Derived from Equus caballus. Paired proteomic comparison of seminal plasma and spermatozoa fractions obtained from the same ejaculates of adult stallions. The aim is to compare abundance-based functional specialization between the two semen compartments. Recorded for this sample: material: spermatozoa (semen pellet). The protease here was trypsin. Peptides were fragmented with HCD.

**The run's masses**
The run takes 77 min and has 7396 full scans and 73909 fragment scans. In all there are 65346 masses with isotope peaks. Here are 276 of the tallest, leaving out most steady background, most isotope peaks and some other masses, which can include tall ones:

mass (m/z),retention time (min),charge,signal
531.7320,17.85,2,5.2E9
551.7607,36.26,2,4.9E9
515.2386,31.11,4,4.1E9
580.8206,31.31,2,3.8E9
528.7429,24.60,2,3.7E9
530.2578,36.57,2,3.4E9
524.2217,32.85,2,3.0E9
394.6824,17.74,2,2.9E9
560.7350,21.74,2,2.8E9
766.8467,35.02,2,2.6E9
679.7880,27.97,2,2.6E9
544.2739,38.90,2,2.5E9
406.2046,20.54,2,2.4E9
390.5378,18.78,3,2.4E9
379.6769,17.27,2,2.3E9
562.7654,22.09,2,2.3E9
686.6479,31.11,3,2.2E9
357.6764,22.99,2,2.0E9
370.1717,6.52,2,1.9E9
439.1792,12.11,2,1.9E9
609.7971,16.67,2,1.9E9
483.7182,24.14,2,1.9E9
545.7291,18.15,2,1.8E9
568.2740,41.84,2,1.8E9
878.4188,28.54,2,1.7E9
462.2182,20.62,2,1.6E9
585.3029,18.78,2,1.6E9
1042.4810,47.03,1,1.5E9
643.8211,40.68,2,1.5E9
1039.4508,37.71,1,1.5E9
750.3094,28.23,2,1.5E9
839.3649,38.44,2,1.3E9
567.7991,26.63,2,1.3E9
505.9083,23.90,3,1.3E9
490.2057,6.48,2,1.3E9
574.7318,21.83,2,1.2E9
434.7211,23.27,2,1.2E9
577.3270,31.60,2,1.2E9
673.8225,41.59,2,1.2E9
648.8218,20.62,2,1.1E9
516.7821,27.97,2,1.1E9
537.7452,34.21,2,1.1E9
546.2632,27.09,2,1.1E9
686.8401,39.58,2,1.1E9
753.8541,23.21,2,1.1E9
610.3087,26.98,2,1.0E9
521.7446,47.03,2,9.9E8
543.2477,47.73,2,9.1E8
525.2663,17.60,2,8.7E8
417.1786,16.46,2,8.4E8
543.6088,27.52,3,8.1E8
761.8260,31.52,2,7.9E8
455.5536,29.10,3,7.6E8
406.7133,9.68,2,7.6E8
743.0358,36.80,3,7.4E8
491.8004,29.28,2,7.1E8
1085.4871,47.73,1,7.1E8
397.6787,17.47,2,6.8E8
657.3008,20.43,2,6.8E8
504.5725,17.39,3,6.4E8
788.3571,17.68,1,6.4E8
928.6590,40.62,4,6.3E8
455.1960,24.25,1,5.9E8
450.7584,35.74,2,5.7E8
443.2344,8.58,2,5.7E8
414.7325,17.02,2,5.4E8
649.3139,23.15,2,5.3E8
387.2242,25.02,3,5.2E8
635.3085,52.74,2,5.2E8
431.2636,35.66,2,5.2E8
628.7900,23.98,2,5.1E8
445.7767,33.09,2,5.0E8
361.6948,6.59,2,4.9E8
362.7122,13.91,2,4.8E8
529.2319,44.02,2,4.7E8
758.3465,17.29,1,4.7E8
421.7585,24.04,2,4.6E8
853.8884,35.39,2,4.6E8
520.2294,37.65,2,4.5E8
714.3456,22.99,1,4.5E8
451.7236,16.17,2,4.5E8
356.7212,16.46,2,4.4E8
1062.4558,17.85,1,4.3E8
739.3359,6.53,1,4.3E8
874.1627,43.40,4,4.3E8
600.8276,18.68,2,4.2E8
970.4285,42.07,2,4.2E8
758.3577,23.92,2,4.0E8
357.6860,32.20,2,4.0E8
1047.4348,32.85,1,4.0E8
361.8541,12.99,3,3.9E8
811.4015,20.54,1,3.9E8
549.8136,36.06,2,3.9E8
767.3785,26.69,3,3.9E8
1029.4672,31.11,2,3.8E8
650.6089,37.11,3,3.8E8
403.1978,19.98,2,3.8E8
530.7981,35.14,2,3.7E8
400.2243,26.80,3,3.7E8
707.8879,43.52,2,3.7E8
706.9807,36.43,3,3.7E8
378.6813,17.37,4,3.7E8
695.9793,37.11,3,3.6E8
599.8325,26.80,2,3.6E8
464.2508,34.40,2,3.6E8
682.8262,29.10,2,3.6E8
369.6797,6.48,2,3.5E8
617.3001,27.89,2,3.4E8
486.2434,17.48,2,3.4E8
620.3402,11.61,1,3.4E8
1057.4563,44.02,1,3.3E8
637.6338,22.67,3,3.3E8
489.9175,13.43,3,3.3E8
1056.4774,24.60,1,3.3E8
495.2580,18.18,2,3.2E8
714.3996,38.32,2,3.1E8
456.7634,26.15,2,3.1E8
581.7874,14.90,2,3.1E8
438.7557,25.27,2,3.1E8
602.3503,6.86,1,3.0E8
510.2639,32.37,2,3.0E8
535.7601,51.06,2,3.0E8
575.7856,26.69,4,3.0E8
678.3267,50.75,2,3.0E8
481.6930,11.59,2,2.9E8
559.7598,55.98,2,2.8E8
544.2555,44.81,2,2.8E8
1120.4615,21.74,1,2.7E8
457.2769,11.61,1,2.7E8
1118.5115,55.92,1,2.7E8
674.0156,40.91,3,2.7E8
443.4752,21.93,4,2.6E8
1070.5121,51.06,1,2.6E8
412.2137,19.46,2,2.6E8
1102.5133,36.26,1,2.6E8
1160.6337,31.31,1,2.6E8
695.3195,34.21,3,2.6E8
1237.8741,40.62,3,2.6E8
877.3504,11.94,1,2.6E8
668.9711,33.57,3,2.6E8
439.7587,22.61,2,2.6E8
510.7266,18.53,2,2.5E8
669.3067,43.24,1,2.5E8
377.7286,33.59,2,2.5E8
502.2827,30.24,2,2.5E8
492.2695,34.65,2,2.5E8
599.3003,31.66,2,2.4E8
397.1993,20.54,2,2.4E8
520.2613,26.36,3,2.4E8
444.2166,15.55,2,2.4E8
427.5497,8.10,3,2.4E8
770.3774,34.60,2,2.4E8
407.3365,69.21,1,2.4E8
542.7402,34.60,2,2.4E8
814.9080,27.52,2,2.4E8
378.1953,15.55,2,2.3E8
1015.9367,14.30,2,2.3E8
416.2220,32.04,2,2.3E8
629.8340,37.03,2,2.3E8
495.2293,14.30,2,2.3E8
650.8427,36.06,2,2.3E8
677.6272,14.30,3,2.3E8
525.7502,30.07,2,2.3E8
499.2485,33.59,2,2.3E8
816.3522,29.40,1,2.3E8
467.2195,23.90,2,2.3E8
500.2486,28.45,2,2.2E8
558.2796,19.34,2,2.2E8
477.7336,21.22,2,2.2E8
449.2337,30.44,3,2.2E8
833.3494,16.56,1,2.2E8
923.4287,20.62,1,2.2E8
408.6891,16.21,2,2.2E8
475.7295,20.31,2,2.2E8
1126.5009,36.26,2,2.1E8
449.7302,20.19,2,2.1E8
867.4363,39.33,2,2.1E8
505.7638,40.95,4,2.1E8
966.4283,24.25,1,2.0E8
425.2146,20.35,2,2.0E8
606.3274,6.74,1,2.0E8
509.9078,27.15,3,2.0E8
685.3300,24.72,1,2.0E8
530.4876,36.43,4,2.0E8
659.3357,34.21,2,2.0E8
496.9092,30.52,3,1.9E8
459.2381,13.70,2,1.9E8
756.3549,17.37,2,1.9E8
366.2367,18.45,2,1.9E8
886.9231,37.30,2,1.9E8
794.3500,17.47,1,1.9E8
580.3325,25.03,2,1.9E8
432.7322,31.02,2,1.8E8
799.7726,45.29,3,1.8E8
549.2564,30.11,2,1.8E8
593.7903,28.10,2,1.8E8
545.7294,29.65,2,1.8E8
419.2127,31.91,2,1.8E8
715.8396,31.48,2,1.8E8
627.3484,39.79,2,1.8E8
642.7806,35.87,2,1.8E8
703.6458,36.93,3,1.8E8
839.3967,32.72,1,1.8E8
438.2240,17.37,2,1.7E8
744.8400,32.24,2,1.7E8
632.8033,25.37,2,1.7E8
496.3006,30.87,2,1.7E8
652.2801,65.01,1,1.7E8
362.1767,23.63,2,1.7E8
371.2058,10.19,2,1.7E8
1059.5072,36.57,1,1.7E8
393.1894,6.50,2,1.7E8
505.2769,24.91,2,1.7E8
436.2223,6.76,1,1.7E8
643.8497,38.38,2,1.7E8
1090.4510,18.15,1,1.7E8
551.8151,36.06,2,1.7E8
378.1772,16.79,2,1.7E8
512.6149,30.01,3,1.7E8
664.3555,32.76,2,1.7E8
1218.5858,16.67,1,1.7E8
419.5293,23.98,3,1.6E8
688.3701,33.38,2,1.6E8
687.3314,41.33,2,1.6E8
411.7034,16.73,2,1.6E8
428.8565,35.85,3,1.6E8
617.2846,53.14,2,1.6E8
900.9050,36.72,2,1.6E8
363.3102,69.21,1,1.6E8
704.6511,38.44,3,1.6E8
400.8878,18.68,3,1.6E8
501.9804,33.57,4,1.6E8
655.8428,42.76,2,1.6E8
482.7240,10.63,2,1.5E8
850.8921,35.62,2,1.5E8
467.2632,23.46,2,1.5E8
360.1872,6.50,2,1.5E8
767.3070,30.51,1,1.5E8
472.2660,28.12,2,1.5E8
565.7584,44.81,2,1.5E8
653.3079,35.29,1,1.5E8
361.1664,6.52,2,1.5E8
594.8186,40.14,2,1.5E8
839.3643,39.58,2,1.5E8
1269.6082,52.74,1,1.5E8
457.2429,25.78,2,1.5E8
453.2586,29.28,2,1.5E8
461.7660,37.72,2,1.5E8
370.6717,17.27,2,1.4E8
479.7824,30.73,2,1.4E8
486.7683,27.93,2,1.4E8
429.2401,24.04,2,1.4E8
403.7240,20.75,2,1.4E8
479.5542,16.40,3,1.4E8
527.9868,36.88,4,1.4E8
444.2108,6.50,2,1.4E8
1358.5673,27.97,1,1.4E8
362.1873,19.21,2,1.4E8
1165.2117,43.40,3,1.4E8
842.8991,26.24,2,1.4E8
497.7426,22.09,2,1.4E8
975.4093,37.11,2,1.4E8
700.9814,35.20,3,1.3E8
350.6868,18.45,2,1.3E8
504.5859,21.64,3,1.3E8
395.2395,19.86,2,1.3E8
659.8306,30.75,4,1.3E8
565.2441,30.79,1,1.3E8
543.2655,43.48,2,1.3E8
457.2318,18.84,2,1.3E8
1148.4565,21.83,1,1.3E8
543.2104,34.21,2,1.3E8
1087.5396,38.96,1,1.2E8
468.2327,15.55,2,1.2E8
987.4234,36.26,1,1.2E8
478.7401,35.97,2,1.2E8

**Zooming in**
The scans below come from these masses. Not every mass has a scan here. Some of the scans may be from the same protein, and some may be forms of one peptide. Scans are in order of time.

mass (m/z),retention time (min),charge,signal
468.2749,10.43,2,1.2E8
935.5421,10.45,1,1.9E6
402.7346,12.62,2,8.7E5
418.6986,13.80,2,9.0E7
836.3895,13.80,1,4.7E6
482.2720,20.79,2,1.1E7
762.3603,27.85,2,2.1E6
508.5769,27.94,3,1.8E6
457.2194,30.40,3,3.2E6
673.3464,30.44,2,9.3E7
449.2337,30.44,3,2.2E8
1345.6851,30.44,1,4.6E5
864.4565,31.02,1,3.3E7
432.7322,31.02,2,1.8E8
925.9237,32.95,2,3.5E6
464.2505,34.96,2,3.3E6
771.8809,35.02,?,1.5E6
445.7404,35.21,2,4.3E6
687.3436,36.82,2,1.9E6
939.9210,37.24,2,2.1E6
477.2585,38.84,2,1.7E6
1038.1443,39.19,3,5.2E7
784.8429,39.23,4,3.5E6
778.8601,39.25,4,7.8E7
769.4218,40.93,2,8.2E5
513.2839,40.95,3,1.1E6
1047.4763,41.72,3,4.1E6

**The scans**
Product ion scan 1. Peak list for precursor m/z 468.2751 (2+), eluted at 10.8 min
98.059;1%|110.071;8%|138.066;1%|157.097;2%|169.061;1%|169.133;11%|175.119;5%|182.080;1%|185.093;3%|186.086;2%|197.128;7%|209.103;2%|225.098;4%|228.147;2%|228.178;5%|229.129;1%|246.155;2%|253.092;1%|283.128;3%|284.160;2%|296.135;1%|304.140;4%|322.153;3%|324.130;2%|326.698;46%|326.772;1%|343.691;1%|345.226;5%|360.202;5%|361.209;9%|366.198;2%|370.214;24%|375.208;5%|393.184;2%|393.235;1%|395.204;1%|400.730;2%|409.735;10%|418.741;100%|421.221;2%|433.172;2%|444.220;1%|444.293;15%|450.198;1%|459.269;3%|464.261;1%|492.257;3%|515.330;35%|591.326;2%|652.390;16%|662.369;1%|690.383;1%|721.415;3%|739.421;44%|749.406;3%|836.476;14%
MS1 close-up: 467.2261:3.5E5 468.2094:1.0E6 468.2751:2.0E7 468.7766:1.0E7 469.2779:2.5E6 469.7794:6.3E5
Fragment ions:
H immonium 110.07
int PS-CO 157.10
a2 169.13
y1 175.12
int PS 185.09
b2 197.13
int HA 209.10
int SH 225.10
y2-H2O 228.15
y2-NH3 229.13
y2 246.16
b3 284.16
int SHA 296.14
int PSH-H2O 304.14
int PSH 322.15
y6++ 326.70
y3 345.23
y7-H2O++ 361.21
y7++ 370.21
int SHAV 395.20
y8-H2O++ 409.74
y8++ 418.74
b4 421.22
y4 444.29
precursor-H2O++ 459.27
a5 464.26
b5 492.26
y5 515.33
b6 591.33
y6 652.39
y7-H2O 721.42
y7 739.42
y8 836.48
Proposed sequence: VPSHAVVAR
Match confidence: firm, 99%
Alternative assignments: none

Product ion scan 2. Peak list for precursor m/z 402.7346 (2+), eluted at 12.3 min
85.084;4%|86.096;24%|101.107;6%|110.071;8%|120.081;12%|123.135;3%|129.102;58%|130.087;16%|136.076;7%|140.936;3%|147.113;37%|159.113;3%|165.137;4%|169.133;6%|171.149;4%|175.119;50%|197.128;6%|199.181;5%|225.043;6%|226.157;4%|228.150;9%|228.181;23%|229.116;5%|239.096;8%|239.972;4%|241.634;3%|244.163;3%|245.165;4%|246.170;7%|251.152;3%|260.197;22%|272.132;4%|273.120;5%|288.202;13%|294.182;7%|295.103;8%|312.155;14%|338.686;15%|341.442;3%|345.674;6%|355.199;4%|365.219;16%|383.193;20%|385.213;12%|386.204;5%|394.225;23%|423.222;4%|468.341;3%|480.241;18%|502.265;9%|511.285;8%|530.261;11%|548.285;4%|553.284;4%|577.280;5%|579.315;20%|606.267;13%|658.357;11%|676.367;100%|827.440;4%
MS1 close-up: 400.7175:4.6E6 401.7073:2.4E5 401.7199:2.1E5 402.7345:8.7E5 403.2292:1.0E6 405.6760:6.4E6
Fragment ions:
a1 101.11
F immonium 120.08
y1-H2O 129.10
y1-NH3 130.09
y1 147.11
int PV-CO 169.13
int PV 197.13
b2 226.16
y2 294.18
int PVD 312.16
y6++ 338.69
y3 365.22
int PVDA 383.19
precursor-NH3++ 394.23
b4-NH3 423.22
y4 480.24
b5 511.29
int PVDAF 530.26
y5 579.32
b6 658.36
y6 676.37
Proposed sequence: KPVDAFK
Match confidence: firm, 99%
Alternative assignments: none

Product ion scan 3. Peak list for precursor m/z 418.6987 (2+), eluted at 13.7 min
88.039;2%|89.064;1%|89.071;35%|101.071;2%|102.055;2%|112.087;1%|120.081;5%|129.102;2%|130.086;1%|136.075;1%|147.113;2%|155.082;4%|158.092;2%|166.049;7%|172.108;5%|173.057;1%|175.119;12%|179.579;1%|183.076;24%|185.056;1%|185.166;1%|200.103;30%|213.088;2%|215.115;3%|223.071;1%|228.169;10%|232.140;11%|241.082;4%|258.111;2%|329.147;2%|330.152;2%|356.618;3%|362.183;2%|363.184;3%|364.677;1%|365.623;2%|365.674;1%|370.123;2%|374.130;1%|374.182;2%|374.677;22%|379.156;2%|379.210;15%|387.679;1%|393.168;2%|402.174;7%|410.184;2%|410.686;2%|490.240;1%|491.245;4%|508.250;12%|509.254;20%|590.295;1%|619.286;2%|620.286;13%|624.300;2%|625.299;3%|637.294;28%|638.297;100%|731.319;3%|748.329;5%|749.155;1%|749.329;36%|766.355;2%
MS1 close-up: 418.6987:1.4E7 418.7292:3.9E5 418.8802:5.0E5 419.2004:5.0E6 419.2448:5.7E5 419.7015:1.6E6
Fragment ions:
Q immonium 101.07
E immonium 102.06
R-NH3 immonium 112.09
F immonium 120.08
y1-NH3 158.09
a2 172.11
y1 175.12
b2-NH3 183.08
b2 200.10
y2-NH3 215.12
y2 232.14
b3 329.15
y3-NH3 362.18
y3 379.21
precursor-NH3++ 410.18
y4-H2O 490.24
y4 508.25
y5-H2O 619.29
y5 637.29
y6-NH3 748.33
Proposed sequence: AQEEFGR
Match confidence: firm, 99%
Alternative assignments: none

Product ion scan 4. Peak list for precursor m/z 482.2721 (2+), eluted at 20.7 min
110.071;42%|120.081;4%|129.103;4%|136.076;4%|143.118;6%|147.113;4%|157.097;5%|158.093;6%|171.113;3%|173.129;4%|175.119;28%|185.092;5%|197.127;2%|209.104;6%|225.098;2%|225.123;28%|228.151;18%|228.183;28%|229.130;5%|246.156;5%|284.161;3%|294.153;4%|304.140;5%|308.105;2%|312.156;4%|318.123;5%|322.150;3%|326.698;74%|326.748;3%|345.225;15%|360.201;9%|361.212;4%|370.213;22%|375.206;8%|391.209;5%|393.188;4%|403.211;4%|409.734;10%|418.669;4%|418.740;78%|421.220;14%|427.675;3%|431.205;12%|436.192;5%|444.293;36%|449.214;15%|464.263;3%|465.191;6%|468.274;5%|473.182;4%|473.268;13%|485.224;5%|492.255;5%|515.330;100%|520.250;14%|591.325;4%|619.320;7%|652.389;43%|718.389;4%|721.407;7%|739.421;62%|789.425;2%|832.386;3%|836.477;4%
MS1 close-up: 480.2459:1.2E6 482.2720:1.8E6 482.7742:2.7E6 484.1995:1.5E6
Against scan 1, this peptide measures about 27.99 Da heavier. Shared peaks include that scan's y4, y5, y6, y6++, y7, y7++, y8 and y8++. Moved by the same mass: that scan's b2 to 225.12, b3 to 312.16, b4 to 449.21, b5 to 520.25, b6 to 619.32.
Fragment ions:
H immonium 110.07
int AV-CO 143.12
int PS-CO 157.10
y1-NH3 158.09
int AV 171.11
y1 175.12
int PS 185.09
a2 197.13
int HA 209.10
int SH 225.10
b2 225.12
y2-NH3 229.13
y2 246.16
a3 284.16
int PSH-H2O 304.14
b3 312.16
int PSH 322.15
y6++ 326.70
y3 345.23
y7-H2O++ 361.21
y7++ 370.21
int PSHA 393.19
y8-H2O++ 409.73
y8++ 418.74
a4 421.22
b4-H2O 431.21
y4 444.29
b4 449.21
precursor-H2O++ 473.27
a5 492.26
y5 515.33
b5 520.25
a6 591.33
b6 619.32
y6 652.39
b7 718.39
y7-H2O 721.41
y7 739.42
b8 789.43
y8 836.48
Proposed sequence: [Formyl]-VPSHAVVAR
Match confidence: good, 90%
Alternative assignments: none

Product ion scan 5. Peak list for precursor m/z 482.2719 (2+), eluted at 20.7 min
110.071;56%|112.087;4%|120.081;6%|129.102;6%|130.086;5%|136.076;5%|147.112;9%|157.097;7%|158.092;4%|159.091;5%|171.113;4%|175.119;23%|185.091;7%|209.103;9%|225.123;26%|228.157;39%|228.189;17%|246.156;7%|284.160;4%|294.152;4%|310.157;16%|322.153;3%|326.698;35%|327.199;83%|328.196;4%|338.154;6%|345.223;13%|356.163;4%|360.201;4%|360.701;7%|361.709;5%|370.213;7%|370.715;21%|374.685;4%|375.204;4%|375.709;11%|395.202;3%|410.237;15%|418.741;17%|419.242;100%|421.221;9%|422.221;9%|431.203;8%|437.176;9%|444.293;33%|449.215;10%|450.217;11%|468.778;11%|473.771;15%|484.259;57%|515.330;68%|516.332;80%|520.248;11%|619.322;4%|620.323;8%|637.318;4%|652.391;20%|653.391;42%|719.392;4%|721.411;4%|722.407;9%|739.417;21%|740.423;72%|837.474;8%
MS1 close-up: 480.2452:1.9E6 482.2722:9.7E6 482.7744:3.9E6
The same precursor as scan 4 and at about the same time. The peaks in common include scan 4's y3, y4, y5, y6, y6++, y7, y7++ and y8++.
Fragment ions:
H immonium 110.07
R-NH3 immonium 112.09
y1-NH3 158.09
y1 175.12
b2 225.12
y2 246.16
a3 284.16
int PSH 322.15
y6++ 326.70
y3-NH3 328.20
y3 345.22
y7++ 370.21
int SHAV 395.20
y8++ 418.74
a4 421.22
b4-H2O 431.20
y4 444.29
b4 449.22
y5 515.33
b5 520.25
b6 619.32
y6 652.39
y7-H2O 721.41
y7 739.42
Proposed sequence: [Formyl]-VPSHAVVAR
Match confidence: good, 85%
Alternative assignments: none

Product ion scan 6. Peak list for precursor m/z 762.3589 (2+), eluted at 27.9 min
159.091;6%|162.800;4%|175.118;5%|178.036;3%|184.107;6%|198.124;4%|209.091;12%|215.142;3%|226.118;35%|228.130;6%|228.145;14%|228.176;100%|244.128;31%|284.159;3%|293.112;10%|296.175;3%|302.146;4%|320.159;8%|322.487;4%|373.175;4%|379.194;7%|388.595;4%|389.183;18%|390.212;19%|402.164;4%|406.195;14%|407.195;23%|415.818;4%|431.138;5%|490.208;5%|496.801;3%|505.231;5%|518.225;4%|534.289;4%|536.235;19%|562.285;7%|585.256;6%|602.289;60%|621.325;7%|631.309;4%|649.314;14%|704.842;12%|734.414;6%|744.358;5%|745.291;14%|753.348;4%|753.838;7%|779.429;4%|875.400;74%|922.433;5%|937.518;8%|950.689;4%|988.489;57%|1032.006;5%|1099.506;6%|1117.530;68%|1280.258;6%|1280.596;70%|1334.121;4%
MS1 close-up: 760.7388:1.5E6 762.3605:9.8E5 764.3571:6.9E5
Fragment ions:
y1 175.12
b2-H2O 226.12
b2 244.13
int YE 293.11
a3 379.19
b3-H2O 389.18
y3 390.21
int YEL 406.20
b3 407.20
y4 505.23
b4-H2O 518.23
int KYEL 534.29
b4 536.24
y5-NH3 585.26
y5 602.29
a5 621.33
b5-H2O 631.31
b5 649.31
y11++ 704.84
y6-NH3 745.29
precursor-H2O++ 753.35
precursor-NH3++ 753.84
y7 875.40
b7 922.43
y8 988.49
y9-H2O 1099.51
y9 1117.53
y10 1280.60
Proposed sequence: DKYELLC[Carbamidomethyl]PDNTR
Match confidence: firm, 99%
Alternative assignments: none

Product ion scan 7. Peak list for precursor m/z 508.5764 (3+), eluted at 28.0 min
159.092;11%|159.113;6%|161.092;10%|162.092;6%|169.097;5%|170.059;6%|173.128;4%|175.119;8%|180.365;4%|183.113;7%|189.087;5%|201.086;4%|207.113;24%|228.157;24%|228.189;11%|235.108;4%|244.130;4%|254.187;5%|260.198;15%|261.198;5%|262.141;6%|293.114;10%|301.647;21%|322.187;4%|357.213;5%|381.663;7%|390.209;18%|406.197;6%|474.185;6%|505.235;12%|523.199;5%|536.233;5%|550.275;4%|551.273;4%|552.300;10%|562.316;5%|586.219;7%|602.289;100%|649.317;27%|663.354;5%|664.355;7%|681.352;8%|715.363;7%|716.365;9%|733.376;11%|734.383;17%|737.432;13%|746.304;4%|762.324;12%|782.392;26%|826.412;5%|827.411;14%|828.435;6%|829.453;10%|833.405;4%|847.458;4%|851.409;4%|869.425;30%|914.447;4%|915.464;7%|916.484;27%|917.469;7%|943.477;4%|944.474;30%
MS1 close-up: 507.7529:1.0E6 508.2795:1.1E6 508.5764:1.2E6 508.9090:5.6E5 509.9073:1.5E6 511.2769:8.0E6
The same neutral mass as scan 6, at another charge and at about the same time. The peaks in common include scan 6's b2, b4, b5, y1, y3, y4 and y5.
Fragment ions:
y1 175.12
b2 244.13
y5++ 301.65
y6++ 381.66
y3 390.21
int YEL 406.20
y4 505.24
b4 536.23
y5 602.29
b5 649.32
y6 762.32
Proposed sequence: DKYELLC[Carbamidomethyl]PDNTR
Match confidence: firm, 99%
Alternative assignments: none

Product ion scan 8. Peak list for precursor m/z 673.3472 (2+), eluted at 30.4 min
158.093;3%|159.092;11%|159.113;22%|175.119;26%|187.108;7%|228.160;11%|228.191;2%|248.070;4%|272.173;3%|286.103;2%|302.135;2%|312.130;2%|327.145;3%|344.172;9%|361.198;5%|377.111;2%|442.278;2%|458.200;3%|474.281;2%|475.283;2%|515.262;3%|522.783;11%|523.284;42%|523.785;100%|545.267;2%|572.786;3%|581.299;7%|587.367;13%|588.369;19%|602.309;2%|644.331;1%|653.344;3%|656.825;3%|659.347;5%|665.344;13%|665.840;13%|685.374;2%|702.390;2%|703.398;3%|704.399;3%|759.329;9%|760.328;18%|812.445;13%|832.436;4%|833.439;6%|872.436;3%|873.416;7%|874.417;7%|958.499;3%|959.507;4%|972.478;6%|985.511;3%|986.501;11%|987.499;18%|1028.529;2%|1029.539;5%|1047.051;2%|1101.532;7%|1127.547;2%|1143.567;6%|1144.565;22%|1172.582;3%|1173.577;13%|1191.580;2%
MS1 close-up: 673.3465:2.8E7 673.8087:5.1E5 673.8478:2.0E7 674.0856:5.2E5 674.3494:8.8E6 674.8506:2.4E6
Fragment ions:
y1-NH3 158.09
W immonium 159.09
a2 159.11
y1 175.12
b2 187.11
b3 302.14
y2-NH3 344.17
y2 361.20
int DGRE 458.20
y3 474.28
b5 515.26
y8++ 522.78
y4 587.37
y5-NH3 685.37
y5 702.39
b7 759.33
Proposed sequence: SVDGREDLIWR
Match confidence: firm, 99%
Alternative assignments: none

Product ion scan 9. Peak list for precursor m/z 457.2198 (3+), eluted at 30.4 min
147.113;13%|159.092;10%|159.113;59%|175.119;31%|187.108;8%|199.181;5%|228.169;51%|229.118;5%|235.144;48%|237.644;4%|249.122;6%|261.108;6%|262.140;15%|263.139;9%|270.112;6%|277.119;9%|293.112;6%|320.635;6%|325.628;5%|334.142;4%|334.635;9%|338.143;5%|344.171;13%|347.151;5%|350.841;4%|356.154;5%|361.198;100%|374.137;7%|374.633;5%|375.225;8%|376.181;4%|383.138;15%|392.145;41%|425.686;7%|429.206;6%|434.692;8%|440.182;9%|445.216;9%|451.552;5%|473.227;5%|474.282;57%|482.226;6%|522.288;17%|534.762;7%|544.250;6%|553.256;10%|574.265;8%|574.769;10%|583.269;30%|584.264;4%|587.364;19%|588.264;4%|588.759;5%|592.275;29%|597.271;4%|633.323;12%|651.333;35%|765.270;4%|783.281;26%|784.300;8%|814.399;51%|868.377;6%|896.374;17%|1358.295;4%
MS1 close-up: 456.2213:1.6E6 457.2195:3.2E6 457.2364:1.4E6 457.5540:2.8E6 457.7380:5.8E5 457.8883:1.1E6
Relative to scan 8, the neutral mass is about 23.96 Da heavier. Recurring here: that scan's b2, y1, y2, y3 and y4. Moved by the same mass, divided by the ion's charge: scan 8's b7 to 783.28, y8++ to 534.76.
Fragment ions:
W immonium 159.09
a2 159.11
y1 175.12
b2 187.11
int DL 229.12
y3++ 237.64
b5-H2O++ 249.12
b6-H2O++ 325.63
b6++ 334.64
y2-NH3 344.17
y2 361.20
b7-H2O++ 383.14
b7++ 392.15
b8-NH3++ 440.18
precursor-NH3+++ 451.55
y3 474.28
y8++ 534.76
y9-H2O++ 583.27
y4 587.36
y9++ 592.28
b7-H2O 765.27
b7 783.28
a8 868.38
b8 896.37
Proposed sequence: SVDGREDLIWR plus an aluminium ion in place of three protons (+23.958 Da), site not determined
Match confidence: good, 90%
Alternative assignments: none

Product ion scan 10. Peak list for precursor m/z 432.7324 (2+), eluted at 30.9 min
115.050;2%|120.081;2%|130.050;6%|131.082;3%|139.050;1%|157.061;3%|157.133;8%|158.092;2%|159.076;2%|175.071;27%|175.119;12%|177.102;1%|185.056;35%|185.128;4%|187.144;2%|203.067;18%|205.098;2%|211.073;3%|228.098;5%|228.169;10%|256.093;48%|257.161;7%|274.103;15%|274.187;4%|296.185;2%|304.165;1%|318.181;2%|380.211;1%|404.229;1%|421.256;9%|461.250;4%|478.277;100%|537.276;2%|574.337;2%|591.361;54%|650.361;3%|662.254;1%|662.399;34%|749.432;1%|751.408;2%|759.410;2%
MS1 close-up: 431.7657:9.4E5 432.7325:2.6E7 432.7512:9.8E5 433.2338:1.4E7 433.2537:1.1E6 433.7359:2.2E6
Fragment ions:
F immonium 120.08
int SA-CO 131.08
int AL-CO 157.13
y1-NH3 158.09
int SA 159.08
a2 175.07
y1 175.12
int GF-CO 177.10
b2-H2O 185.06
int AL 185.13
b2 203.07
int GF 205.10
b3-H2O 256.09
y2-NH3 257.16
b3 274.10
y2 274.19
y5++ 296.19
int GFV 304.17
int LGF 318.18
y3-NH3 404.23
y3 421.26
y4-NH3 461.25
y4 478.28
y5-NH3 574.34
y5 591.36
y6 662.40
y7 749.43
Proposed sequence: DSALGFVR
Match confidence: firm, 99%
Alternative assignments: none

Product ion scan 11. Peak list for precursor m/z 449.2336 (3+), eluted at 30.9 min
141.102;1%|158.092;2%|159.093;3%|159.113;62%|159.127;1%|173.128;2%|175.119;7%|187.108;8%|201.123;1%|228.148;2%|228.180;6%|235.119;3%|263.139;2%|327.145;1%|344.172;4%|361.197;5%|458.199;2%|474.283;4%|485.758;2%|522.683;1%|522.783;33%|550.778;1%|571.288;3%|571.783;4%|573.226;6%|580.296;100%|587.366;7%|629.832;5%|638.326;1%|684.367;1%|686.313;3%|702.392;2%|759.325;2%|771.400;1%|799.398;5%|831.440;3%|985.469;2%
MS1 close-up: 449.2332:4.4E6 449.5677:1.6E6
The same neutral mass as scan 8, in a different charge state. Shared peaks include that scan's b2, b7, y1, y2, y3, y4, y5 and y8++.
Fragment ions:
y1-NH3 158.09
W immonium 159.09
a2 159.11
y1 175.12
b2 187.11
y2-NH3 344.17
y2 361.20
int DGRE 458.20
y3 474.28
y7-NH3++ 485.76
y8++ 522.78
y9-H2O++ 571.29
y9-NH3++ 571.78
y9++ 580.30
y4 587.37
y10++ 629.83
y5 702.39
b7 759.33
y6 831.44
Proposed sequence: SVDGREDLIWR
Match confidence: firm, 99%
Alternative assignments: none

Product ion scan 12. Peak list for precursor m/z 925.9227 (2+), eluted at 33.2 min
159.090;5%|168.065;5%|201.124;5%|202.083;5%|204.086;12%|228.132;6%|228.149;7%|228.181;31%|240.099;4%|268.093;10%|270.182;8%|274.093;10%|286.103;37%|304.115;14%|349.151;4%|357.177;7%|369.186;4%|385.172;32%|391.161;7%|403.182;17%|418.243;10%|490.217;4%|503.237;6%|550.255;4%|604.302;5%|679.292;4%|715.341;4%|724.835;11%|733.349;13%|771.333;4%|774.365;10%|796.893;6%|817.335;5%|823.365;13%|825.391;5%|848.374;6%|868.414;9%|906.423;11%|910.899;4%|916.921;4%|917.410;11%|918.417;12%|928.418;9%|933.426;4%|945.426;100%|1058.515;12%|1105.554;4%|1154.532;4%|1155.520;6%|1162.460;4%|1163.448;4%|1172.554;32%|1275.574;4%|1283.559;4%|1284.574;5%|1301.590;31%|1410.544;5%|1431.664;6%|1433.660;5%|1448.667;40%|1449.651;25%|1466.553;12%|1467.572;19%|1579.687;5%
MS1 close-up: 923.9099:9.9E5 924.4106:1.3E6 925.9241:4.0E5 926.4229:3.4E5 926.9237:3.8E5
Fragment ions:
int TV 201.12
int NL 228.13
b3-H2O 286.10
b3 304.12
int ENL 357.18
b4-H2O 385.17
int FEN 391.16
b4 403.18
y3 418.24
b5 550.26
y5 604.30
b6 679.29
y6-H2O 715.34
y12++ 724.84
y6 733.35
y13++ 774.37
y7 848.37
y15++ 868.41
b8 906.42
precursor-H2O++ 916.92
precursor-NH3++ 917.41
y8 945.43
y9 1058.52
y10-H2O 1154.53
y10-NH3 1155.52
y10 1172.55
y11-NH3 1284.57
y11 1301.59
y12 1448.67
Proposed sequence: DSTVFENLPDEADRDK
Match confidence: firm, 99%
Alternative assignments: none

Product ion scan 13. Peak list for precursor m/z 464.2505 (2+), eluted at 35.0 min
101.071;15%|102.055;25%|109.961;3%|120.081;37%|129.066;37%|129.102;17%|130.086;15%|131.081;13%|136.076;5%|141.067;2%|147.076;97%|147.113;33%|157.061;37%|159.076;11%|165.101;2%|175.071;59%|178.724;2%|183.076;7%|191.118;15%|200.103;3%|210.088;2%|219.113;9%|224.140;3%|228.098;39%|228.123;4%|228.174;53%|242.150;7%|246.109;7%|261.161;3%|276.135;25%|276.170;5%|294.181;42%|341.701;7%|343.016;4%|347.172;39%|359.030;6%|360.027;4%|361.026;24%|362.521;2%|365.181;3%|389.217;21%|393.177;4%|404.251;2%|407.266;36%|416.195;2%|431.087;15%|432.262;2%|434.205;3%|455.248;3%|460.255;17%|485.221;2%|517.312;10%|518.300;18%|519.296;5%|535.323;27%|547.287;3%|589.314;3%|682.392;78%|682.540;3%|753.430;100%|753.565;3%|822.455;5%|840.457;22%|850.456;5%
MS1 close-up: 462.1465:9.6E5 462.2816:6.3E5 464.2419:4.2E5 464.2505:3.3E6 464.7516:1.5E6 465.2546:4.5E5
Fragment ions:
Q immonium 101.07
F immonium 120.08
y1-H2O 129.10
y1-NH3 130.09
int SA-CO 131.08
int SA-H2O 141.07
a2 147.08
y1 147.11
b2-H2O 157.06
int SA 159.08
b2 175.07
int AF-CO 191.12
int AF 219.11
b3-H2O 228.10
int QL 242.15
b3 246.11
int LF 261.16
int FQ 276.14
y2-H2O 276.17
y2 294.18
y5++ 341.70
int AFQ 347.17
a4 365.18
int FQL 389.22
b4 393.18
y3 407.27
int SAFQ 434.21
precursor-H2O++ 455.25
int AFQL 460.26
y4-H2O 517.31
y4-NH3 518.30
y4 535.32
y5 682.39
y6 753.43
y7-H2O 822.46
y7 840.46
Proposed sequence: SSAFQLFK
Match confidence: firm, 99%
Alternative assignments: none

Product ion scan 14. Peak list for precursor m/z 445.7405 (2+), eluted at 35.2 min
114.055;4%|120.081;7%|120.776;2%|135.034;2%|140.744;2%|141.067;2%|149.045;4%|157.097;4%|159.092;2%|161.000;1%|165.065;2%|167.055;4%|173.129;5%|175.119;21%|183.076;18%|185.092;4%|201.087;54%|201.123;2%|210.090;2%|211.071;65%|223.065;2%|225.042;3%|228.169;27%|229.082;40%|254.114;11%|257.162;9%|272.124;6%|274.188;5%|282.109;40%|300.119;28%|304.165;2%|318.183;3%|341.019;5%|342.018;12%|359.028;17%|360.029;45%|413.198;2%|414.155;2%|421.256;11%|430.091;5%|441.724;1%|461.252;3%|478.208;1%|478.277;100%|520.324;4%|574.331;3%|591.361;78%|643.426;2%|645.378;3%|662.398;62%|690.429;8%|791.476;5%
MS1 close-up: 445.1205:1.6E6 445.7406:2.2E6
Against scan 10, the neutral mass is about 26.02 Da heavier. The peaks in common include that scan's y1, y2, y3, y4, y5 and y6. Shifted by that mass: scan 10's b2 to 229.08, b3 to 300.12.
Fragment ions:
a1 114.06
F immonium 120.08
y1 175.12
a2 201.09
b2-H2O 211.07
b2 229.08
y2-NH3 257.16
a3 272.12
y2 274.19
b3-H2O 282.11
b3 300.12
int GFV 304.17
int LGF 318.18
y3 421.26
y4-NH3 461.25
y4 478.28
y5-NH3 574.33
y5 591.36
y6-NH3 645.38
y6 662.40
Proposed sequence: [Delta:H(2)C(2)]-DSALGFVR
Match confidence: good, 85%
Alternative assignments: none

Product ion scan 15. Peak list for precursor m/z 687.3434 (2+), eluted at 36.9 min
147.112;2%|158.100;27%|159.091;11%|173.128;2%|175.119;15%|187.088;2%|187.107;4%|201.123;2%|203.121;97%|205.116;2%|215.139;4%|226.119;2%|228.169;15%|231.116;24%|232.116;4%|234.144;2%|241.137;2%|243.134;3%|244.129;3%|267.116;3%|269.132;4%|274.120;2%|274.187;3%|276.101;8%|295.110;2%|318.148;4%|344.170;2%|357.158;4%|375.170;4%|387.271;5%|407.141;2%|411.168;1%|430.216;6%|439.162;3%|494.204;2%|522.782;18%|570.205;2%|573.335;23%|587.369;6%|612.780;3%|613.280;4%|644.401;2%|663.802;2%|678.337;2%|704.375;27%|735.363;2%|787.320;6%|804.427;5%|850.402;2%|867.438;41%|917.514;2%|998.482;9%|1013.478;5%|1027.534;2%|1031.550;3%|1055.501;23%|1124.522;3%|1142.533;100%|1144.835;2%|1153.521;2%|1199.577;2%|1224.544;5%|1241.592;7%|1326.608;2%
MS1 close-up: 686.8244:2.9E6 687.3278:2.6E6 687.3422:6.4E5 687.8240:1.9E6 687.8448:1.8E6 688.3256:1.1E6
Fragment ions:
W immonium 159.09
y1 175.12
a2 187.11
y2-NH3 344.17
y8++ 522.78
y4 587.37
precursor-H2O++ 678.34
b7 787.32
b9 1013.48
y8-NH3 1027.53
b10 1199.58
Proposed sequence: [Formyl]-SVDGREDLIWR
Match confidence: speculative, 30%
Alternative assignments: none

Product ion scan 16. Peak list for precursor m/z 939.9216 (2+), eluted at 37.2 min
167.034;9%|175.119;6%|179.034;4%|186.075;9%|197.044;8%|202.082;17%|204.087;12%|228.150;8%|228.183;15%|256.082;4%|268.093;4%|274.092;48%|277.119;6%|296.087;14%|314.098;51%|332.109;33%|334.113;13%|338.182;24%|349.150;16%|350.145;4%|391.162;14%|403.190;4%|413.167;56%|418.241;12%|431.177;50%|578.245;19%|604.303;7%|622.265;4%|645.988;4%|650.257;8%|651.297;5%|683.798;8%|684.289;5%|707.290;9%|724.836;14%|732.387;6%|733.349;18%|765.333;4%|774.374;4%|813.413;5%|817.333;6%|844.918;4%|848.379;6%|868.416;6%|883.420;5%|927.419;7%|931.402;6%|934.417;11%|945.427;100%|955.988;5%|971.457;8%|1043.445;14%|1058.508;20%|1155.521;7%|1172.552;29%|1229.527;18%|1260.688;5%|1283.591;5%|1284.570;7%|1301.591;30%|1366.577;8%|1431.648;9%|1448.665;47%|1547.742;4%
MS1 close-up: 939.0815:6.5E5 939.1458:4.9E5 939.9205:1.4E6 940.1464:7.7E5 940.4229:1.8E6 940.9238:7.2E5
Relative to scan 12, this peptide measures about 28.00 Da heavier. Recurring here: scan 12's y8, y9, y10, y11, y12, y12++, y13++ and y15++. Moved by the same mass: that scan's b3 to 332.11, b4 to 431.18, b5 to 578.25, b6 to 707.29, b8 to 934.42.
Fragment ions:
int FE 277.12
b3-H2O 314.10
b3 332.11
int FEN 391.16
b4-H2O 413.17
y3 418.24
b4 431.18
b5 578.25
y5 604.30
y11++ 651.30
b6 707.29
y12++ 724.84
y6 733.35
y13++ 774.37
y7 848.38
y15++ 868.42
y8-H2O 927.42
precursor-NH3++ 931.40
b8 934.42
y8 945.43
y9 1058.51
y10-NH3 1155.52
y10 1172.55
y11-H2O 1283.59
y11-NH3 1284.57
y11 1301.59
y12-NH3 1431.65
y12 1448.67
y13 1547.74
Proposed sequence: [Formyl]-DSTVFENLPDEADRDK
Match confidence: good, 90%
Alternative assignments: none

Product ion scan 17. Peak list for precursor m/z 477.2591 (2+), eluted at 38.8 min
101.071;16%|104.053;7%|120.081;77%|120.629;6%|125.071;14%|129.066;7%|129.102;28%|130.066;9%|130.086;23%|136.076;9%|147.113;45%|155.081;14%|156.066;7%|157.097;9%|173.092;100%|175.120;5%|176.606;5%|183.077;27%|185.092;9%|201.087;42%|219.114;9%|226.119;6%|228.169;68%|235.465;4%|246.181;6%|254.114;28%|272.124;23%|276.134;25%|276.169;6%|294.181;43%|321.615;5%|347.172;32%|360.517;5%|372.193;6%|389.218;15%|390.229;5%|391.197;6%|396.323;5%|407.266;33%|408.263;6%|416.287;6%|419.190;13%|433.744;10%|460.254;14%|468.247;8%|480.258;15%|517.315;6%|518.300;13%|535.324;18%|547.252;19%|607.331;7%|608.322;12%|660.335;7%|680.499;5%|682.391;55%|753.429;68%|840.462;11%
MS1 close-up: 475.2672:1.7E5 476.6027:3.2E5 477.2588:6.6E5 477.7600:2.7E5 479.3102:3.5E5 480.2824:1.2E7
Relative to scan 13, the neutral mass is about 26.02 Da heavier. The peaks in common include that scan's y1, y2, y3, y4, y5, y6 and y7. Moved by the same mass: that scan's b2 to 201.09, b3 to 272.12, b4 to 419.19.
Fragment ions:
Q immonium 101.07
F immonium 120.08
y1-H2O 129.10
y1-NH3 130.09
y1 147.11
a2 173.09
b2-H2O 183.08
b2 201.09
int AF 219.11
b3-H2O 254.11
b3 272.12
int FQ 276.13
y2-H2O 276.17
y2 294.18
int AFQ 347.17
int FQL 389.22
a4 391.20
y3 407.27
b4 419.19
int AFQL 460.25
y4-H2O 517.32
y4-NH3 518.30
y4 535.32
b5 547.25
b6 660.34
y5 682.39
y6 753.43
y7 840.46
Proposed sequence: [Delta:H(2)C(2)]-SSAFQLFK
Match confidence: good, 90%
Alternative assignments: none

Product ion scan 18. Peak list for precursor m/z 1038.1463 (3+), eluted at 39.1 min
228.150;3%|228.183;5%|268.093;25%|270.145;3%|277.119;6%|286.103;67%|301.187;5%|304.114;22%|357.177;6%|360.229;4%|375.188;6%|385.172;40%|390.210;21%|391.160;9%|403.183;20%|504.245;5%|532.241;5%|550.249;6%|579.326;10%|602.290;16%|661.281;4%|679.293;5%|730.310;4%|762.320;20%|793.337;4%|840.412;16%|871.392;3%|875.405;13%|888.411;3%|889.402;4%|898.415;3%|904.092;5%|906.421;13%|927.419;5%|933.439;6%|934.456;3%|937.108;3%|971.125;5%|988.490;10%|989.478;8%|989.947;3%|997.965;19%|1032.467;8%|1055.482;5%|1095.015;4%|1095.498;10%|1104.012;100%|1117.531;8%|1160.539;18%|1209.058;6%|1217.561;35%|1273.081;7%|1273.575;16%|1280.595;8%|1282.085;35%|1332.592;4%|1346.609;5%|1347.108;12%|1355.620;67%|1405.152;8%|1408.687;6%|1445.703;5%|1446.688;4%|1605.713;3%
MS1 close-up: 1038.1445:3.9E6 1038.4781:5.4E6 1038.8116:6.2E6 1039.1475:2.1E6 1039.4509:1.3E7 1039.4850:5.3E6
Against scan 12, this peptide measures about 1261.59 Da heavier. The peaks in common include scan 12's b3, b4, b5, b6 and b8. Moved by the same mass, divided by the ion's charge: that scan's y12++ to 1355.62 (y22++ here), y13++ to 1405.15 (y23++ here).
Fragment ions:
int FE 277.12
b3-H2O 286.10
b3 304.11
int ENL 357.18
a4 375.19
b4-H2O 385.17
y3 390.21
int FEN 391.16
b4 403.18
int FENL 504.25
b5-H2O 532.24
b5 550.25
y5 602.29
b6-H2O 661.28
b6 679.29
y6 762.32
b7 793.34
y13++ 840.41
y7 875.41
b8-H2O 888.41
b8-NH3 889.40
b8 906.42
y15++ 933.44
y23+++ 937.11
y8 988.49
y16++ 997.97
precursor-NH3+++ 1032.47
y17++ 1055.48
y18-NH3++ 1095.50
y18++ 1104.01
y9 1117.53
y19++ 1160.54
y20-NH3++ 1209.06
y20++ 1217.56
y21-H2O++ 1273.08
y21-NH3++ 1273.58
y10 1280.60
y21++ 1282.09
y22-H2O++ 1346.61
y22-NH3++ 1347.11
y22++ 1355.62
y23++ 1405.15
y11 1408.69
y24-H2O++ 1446.69
Proposed sequence: DSTVFENLPDEADRDKYELLC[Carbamidomethyl]PDNTR
Match confidence: firm, 99%
Alternative assignments: none

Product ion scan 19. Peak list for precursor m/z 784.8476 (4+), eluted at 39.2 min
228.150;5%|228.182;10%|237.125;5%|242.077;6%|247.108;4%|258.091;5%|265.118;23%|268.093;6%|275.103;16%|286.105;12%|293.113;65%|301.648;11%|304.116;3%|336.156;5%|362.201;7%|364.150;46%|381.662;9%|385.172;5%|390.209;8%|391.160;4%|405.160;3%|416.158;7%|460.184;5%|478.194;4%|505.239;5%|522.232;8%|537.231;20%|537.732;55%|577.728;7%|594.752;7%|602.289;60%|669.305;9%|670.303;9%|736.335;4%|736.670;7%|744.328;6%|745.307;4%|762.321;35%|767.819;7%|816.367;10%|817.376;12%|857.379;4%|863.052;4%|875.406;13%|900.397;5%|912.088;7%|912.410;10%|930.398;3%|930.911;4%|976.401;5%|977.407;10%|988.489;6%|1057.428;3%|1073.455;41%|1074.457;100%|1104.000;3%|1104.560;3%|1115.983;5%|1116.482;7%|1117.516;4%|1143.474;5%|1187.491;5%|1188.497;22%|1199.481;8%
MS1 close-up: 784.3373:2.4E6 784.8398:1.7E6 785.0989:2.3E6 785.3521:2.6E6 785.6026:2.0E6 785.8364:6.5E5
Fragment ions:
b3-H2O 286.11
y5++ 301.65
b3 304.12
y6++ 381.66
b4-H2O 385.17
y3 390.21
int FEN 391.16
y4 505.24
y5 602.29
y18+++ 744.33
y6-NH3 745.31
y6 762.32
y7-H2O 857.38
y21+++ 863.05
y7 875.41
y22+++ 912.09
y8 988.49
y18++ 1115.98
y18++ iso1 1116.48
y9 1117.52
Proposed sequence: DSTVFENLPDEADRDKYELLC[Carbamidomethyl]PDNTR with an aluminium ion in place of three protons (+23.958 Da) (unlocalised)
Match confidence: tentative, 40%
Alternative assignments: none

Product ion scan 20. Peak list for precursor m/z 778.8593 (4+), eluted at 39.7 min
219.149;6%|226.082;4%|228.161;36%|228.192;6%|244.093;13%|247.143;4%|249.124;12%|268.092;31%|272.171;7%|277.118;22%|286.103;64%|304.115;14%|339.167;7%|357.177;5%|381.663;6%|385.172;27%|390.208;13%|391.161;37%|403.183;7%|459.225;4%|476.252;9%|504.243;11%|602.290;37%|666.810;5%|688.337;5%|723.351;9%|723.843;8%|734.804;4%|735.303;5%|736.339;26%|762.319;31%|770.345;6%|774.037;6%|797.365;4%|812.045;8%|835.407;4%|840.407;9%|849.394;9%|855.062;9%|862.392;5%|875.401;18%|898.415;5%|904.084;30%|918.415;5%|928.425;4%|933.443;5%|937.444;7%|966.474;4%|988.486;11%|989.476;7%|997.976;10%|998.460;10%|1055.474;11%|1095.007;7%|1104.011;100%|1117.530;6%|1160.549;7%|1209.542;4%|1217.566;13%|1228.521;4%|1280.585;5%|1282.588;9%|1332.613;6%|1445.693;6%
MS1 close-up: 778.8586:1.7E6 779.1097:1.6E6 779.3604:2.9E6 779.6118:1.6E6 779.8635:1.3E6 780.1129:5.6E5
The same neutral mass as scan 18, at another charge. The peaks in common include scan 18's y10, y13++, y15++, y16++, y17++, y18++, y19++ and y20++.
Fragment ions:
int VF-CO 219.15
int EN-H2O 226.08
int EN 244.09
int VF 247.14
int FE-CO 249.12
int FE 277.12
b3-H2O 286.10
b3 304.12
int ENL-H2O 339.17
int ENL 357.18
y6++ 381.66
b4-H2O 385.17
y3 390.21
int FEN 391.16
b4 403.18
int FENL 504.24
y5 602.29
y18+++ 736.34
y6 762.32
y19+++ 774.04
y20+++ 812.05
y13++ 840.41
y21+++ 855.06
y7 875.40
y22+++ 904.08
y15++ 933.44
y8 988.49
y16++ 997.98
b17++ 998.46
y17++ 1055.47
y18-H2O++ 1095.01
y18++ 1104.01
y9 1117.53
y19++ 1160.55
y20++ 1217.57
y10 1280.59
Proposed sequence: DSTVFENLPDEADRDKYELLC[Carbamidomethyl]PDNTR
Match confidence: firm, 99%
Alternative assignments: none

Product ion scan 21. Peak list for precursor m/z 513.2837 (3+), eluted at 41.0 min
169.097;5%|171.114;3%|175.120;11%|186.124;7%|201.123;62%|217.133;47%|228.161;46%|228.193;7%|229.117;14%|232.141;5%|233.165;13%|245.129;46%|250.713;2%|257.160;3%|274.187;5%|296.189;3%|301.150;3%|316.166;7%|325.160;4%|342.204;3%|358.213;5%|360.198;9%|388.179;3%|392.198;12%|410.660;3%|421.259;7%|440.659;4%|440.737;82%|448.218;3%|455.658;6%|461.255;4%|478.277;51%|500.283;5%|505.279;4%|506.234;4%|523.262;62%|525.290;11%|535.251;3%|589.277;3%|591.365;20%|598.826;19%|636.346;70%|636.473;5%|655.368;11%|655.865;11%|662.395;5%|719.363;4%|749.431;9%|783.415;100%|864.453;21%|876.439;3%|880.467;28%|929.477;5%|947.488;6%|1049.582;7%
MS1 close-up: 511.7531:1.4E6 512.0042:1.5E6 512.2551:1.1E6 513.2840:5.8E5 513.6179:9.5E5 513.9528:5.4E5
Compared with scan 10, the neutral mass is about 673.38 Da heavier. Recurring here: scan 10's y1, y2, y3, y4, y5, y5++, y6 and y7. Shifted by that mass: scan 10's b2 to 876.44 (b7 here), b3 to 947.49 (b8 here).
Fragment ions:
y1 175.12
a2 201.12
b2 229.12
y2-NH3 257.16
y2 274.19
y5++ 296.19
b3 342.20
y3 421.26
int FK[Carbamidomethyl]D 448.22
y4-NH3 461.26
y4 478.28
y9++ 525.29
int FK[Carbamidomethyl]DS 535.25
y5 591.37
y10++ 598.83
y11++ 655.37
y11++ iso1 655.87
y6 662.40
y7 749.43
y8 864.45
b7 876.44
b8-H2O 929.48
b8 947.49
y9 1049.58
Proposed sequence: DLLFK[Carbamidomethyl]DSALGFVR
Match confidence: good, 90%
Alternative assignments: none

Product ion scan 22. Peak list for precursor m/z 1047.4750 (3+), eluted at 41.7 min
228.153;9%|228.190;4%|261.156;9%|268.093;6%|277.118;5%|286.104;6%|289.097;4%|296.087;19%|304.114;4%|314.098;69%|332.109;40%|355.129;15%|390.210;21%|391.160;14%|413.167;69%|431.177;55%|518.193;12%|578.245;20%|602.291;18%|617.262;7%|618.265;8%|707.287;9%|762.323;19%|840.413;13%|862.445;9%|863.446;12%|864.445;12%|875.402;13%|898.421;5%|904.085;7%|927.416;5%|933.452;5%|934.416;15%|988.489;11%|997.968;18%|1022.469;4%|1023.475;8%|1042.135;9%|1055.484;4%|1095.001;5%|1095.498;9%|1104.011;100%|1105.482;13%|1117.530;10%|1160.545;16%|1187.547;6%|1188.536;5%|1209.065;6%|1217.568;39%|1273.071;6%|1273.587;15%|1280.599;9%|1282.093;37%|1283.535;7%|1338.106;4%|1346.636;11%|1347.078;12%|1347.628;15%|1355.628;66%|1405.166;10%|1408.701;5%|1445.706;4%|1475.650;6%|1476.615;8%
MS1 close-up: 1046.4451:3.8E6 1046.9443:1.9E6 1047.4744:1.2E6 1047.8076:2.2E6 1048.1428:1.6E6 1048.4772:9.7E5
Compared with scan 18, the neutral mass is about 27.99 Da heavier. Recurring here: that scan's y16++, y17++, y18++, y19++, y20++, y21++, y22++ and y23++. Moved by the same mass: scan 18's b3 to 332.11, b4 to 431.18, b5 to 578.25, b6 to 707.29, b8 to 934.42.
Fragment ions:
int FE 277.12
a3 304.11
b3-H2O 314.10
b3 332.11
y3 390.21
int FEN 391.16
b4-H2O 413.17
b4 431.18
b5 578.25
y5 602.29
b6 707.29
y6 762.32
y13++ 840.41
y7 875.40
y15++ 933.45
b8 934.42
y8 988.49
y16++ 997.97
y17++ 1055.48
y18-H2O++ 1095.00
y18-NH3++ 1095.50
y18++ 1104.01
y9 1117.53
y19++ 1160.55
y20-NH3++ 1209.07
y20++ 1217.57
y21-H2O++ 1273.07
y21-NH3++ 1273.59
y10 1280.60
y21++ 1282.09
y22-H2O++ 1346.64
y22++ 1355.63
y23++ 1405.17
y11 1408.70
Proposed sequence: [Formyl]-DSTVFENLPDEADRDKYELLC[Carbamidomethyl]PDNTR
Match confidence: good, 85%
Alternative assignments: none

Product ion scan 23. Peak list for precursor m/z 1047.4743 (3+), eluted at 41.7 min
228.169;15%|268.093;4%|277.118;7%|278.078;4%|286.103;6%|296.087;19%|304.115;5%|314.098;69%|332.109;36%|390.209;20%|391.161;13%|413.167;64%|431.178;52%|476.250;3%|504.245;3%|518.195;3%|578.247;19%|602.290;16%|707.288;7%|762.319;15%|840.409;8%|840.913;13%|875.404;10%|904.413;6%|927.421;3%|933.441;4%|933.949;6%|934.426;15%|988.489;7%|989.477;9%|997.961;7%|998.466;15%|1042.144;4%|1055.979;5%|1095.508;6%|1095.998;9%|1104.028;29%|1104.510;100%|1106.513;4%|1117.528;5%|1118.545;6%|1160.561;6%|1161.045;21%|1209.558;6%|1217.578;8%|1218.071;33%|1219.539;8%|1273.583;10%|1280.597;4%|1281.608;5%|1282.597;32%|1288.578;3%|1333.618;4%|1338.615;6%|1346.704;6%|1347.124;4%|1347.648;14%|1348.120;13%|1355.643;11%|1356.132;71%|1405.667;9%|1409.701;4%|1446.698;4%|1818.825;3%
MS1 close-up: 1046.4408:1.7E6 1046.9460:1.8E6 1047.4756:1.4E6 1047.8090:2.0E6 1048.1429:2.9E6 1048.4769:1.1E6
Same precursor as scan 22 and at about the same time. The peaks in common include that scan's y8, y9, y10, y13++, y15++, y16++, y19++ and y20++.
Fragment ions:
int FE 277.12
a3 304.12
b3-H2O 314.10
b3 332.11
y3 390.21
int FEN 391.16
b4-H2O 413.17
b4 431.18
int FENL 504.25
b5 578.25
y5 602.29
b6 707.29
y6 762.32
y13++ 840.41
y13++ iso1 840.91
y7 875.40
y15++ 933.44
y15++ iso1 933.95
b8 934.43
y8 988.49
y16++ 997.96
y16++ iso1 998.47
y9 1117.53
y19++ 1160.56
y20++ 1217.58
y21-NH3++ 1273.58
y10 1280.60
y10 iso1 1281.61
y22-NH3++ 1347.12
Proposed sequence: [Formyl]-DSTVFENLPDEADRDKYELLC[Carbamidomethyl]PDNTR
Match confidence: good, 85%
Alternative assignments: none

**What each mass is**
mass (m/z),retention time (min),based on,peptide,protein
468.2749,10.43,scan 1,VPSHAVVAR,LTF
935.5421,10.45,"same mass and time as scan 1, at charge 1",VPSHAVVAR,LTF
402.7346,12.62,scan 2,KPVDAFK,LTF
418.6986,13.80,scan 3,AQEEFGR,LTF
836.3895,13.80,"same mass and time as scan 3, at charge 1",AQEEFGR,LTF
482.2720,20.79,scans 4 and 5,[Formyl]-VPSHAVVAR,LTF
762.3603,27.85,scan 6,DKYELLC[Carbamidomethyl]PDNTR,LTF
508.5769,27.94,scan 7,DKYELLC[Carbamidomethyl]PDNTR,LTF
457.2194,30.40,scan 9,SVDGREDLIWR + an aluminium ion in place of three protons (+23.958 Da) (site open),LTF
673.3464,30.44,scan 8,SVDGREDLIWR,LTF
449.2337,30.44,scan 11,SVDGREDLIWR,LTF
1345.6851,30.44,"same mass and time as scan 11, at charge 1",SVDGREDLIWR,LTF
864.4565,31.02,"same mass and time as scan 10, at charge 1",DSALGFVR,LTF
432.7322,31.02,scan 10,DSALGFVR,LTF
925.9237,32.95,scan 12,DSTVFENLPDEADRDK,LTF
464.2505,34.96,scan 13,SSAFQLFK,LTF
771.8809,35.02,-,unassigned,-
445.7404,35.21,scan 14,[Delta:H(2)C(2)]-DSALGFVR,LTF
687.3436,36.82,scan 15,[Formyl]-SVDGREDLIWR (only a guess),"LTF, if the peptide is right"
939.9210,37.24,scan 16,[Formyl]-DSTVFENLPDEADRDK,LTF
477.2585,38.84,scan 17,[Delta:H(2)C(2)]-SSAFQLFK,LTF
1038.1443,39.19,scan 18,DSTVFENLPDEADRDKYELLC[Carbamidomethyl]PDNTR,LTF
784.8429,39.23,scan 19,"DSTVFENLPDEADRDKYELLC[Carbamidomethyl]PDNTR, carrying an aluminium ion in place of three protons (+23.958 Da) at an undetermined site (only a guess)","LTF, if the peptide is right"
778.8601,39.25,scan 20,DSTVFENLPDEADRDKYELLC[Carbamidomethyl]PDNTR,LTF
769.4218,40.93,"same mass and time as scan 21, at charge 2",DLLFK[Carbamidomethyl]DSALGFVR,LTF
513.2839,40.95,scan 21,DLLFK[Carbamidomethyl]DSALGFVR,LTF
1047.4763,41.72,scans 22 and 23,[Formyl]-DSTVFENLPDEADRDKYELLC[Carbamidomethyl]PDNTR,LTF

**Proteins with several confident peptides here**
- Scans 1, 2, 3, 4, 5, 6, 7, 8, 9, 10, 11, 12, 13, 14, 16, 17, 18, 20, 21, 22 and 23: 10 peptides of Lactotransferrin (LTF, O77811). These scans cover residues 217-249, 256-275, 280-286, 289-296 and 303-315 of its 695 residues. Scans 15 and 19 may belong here too.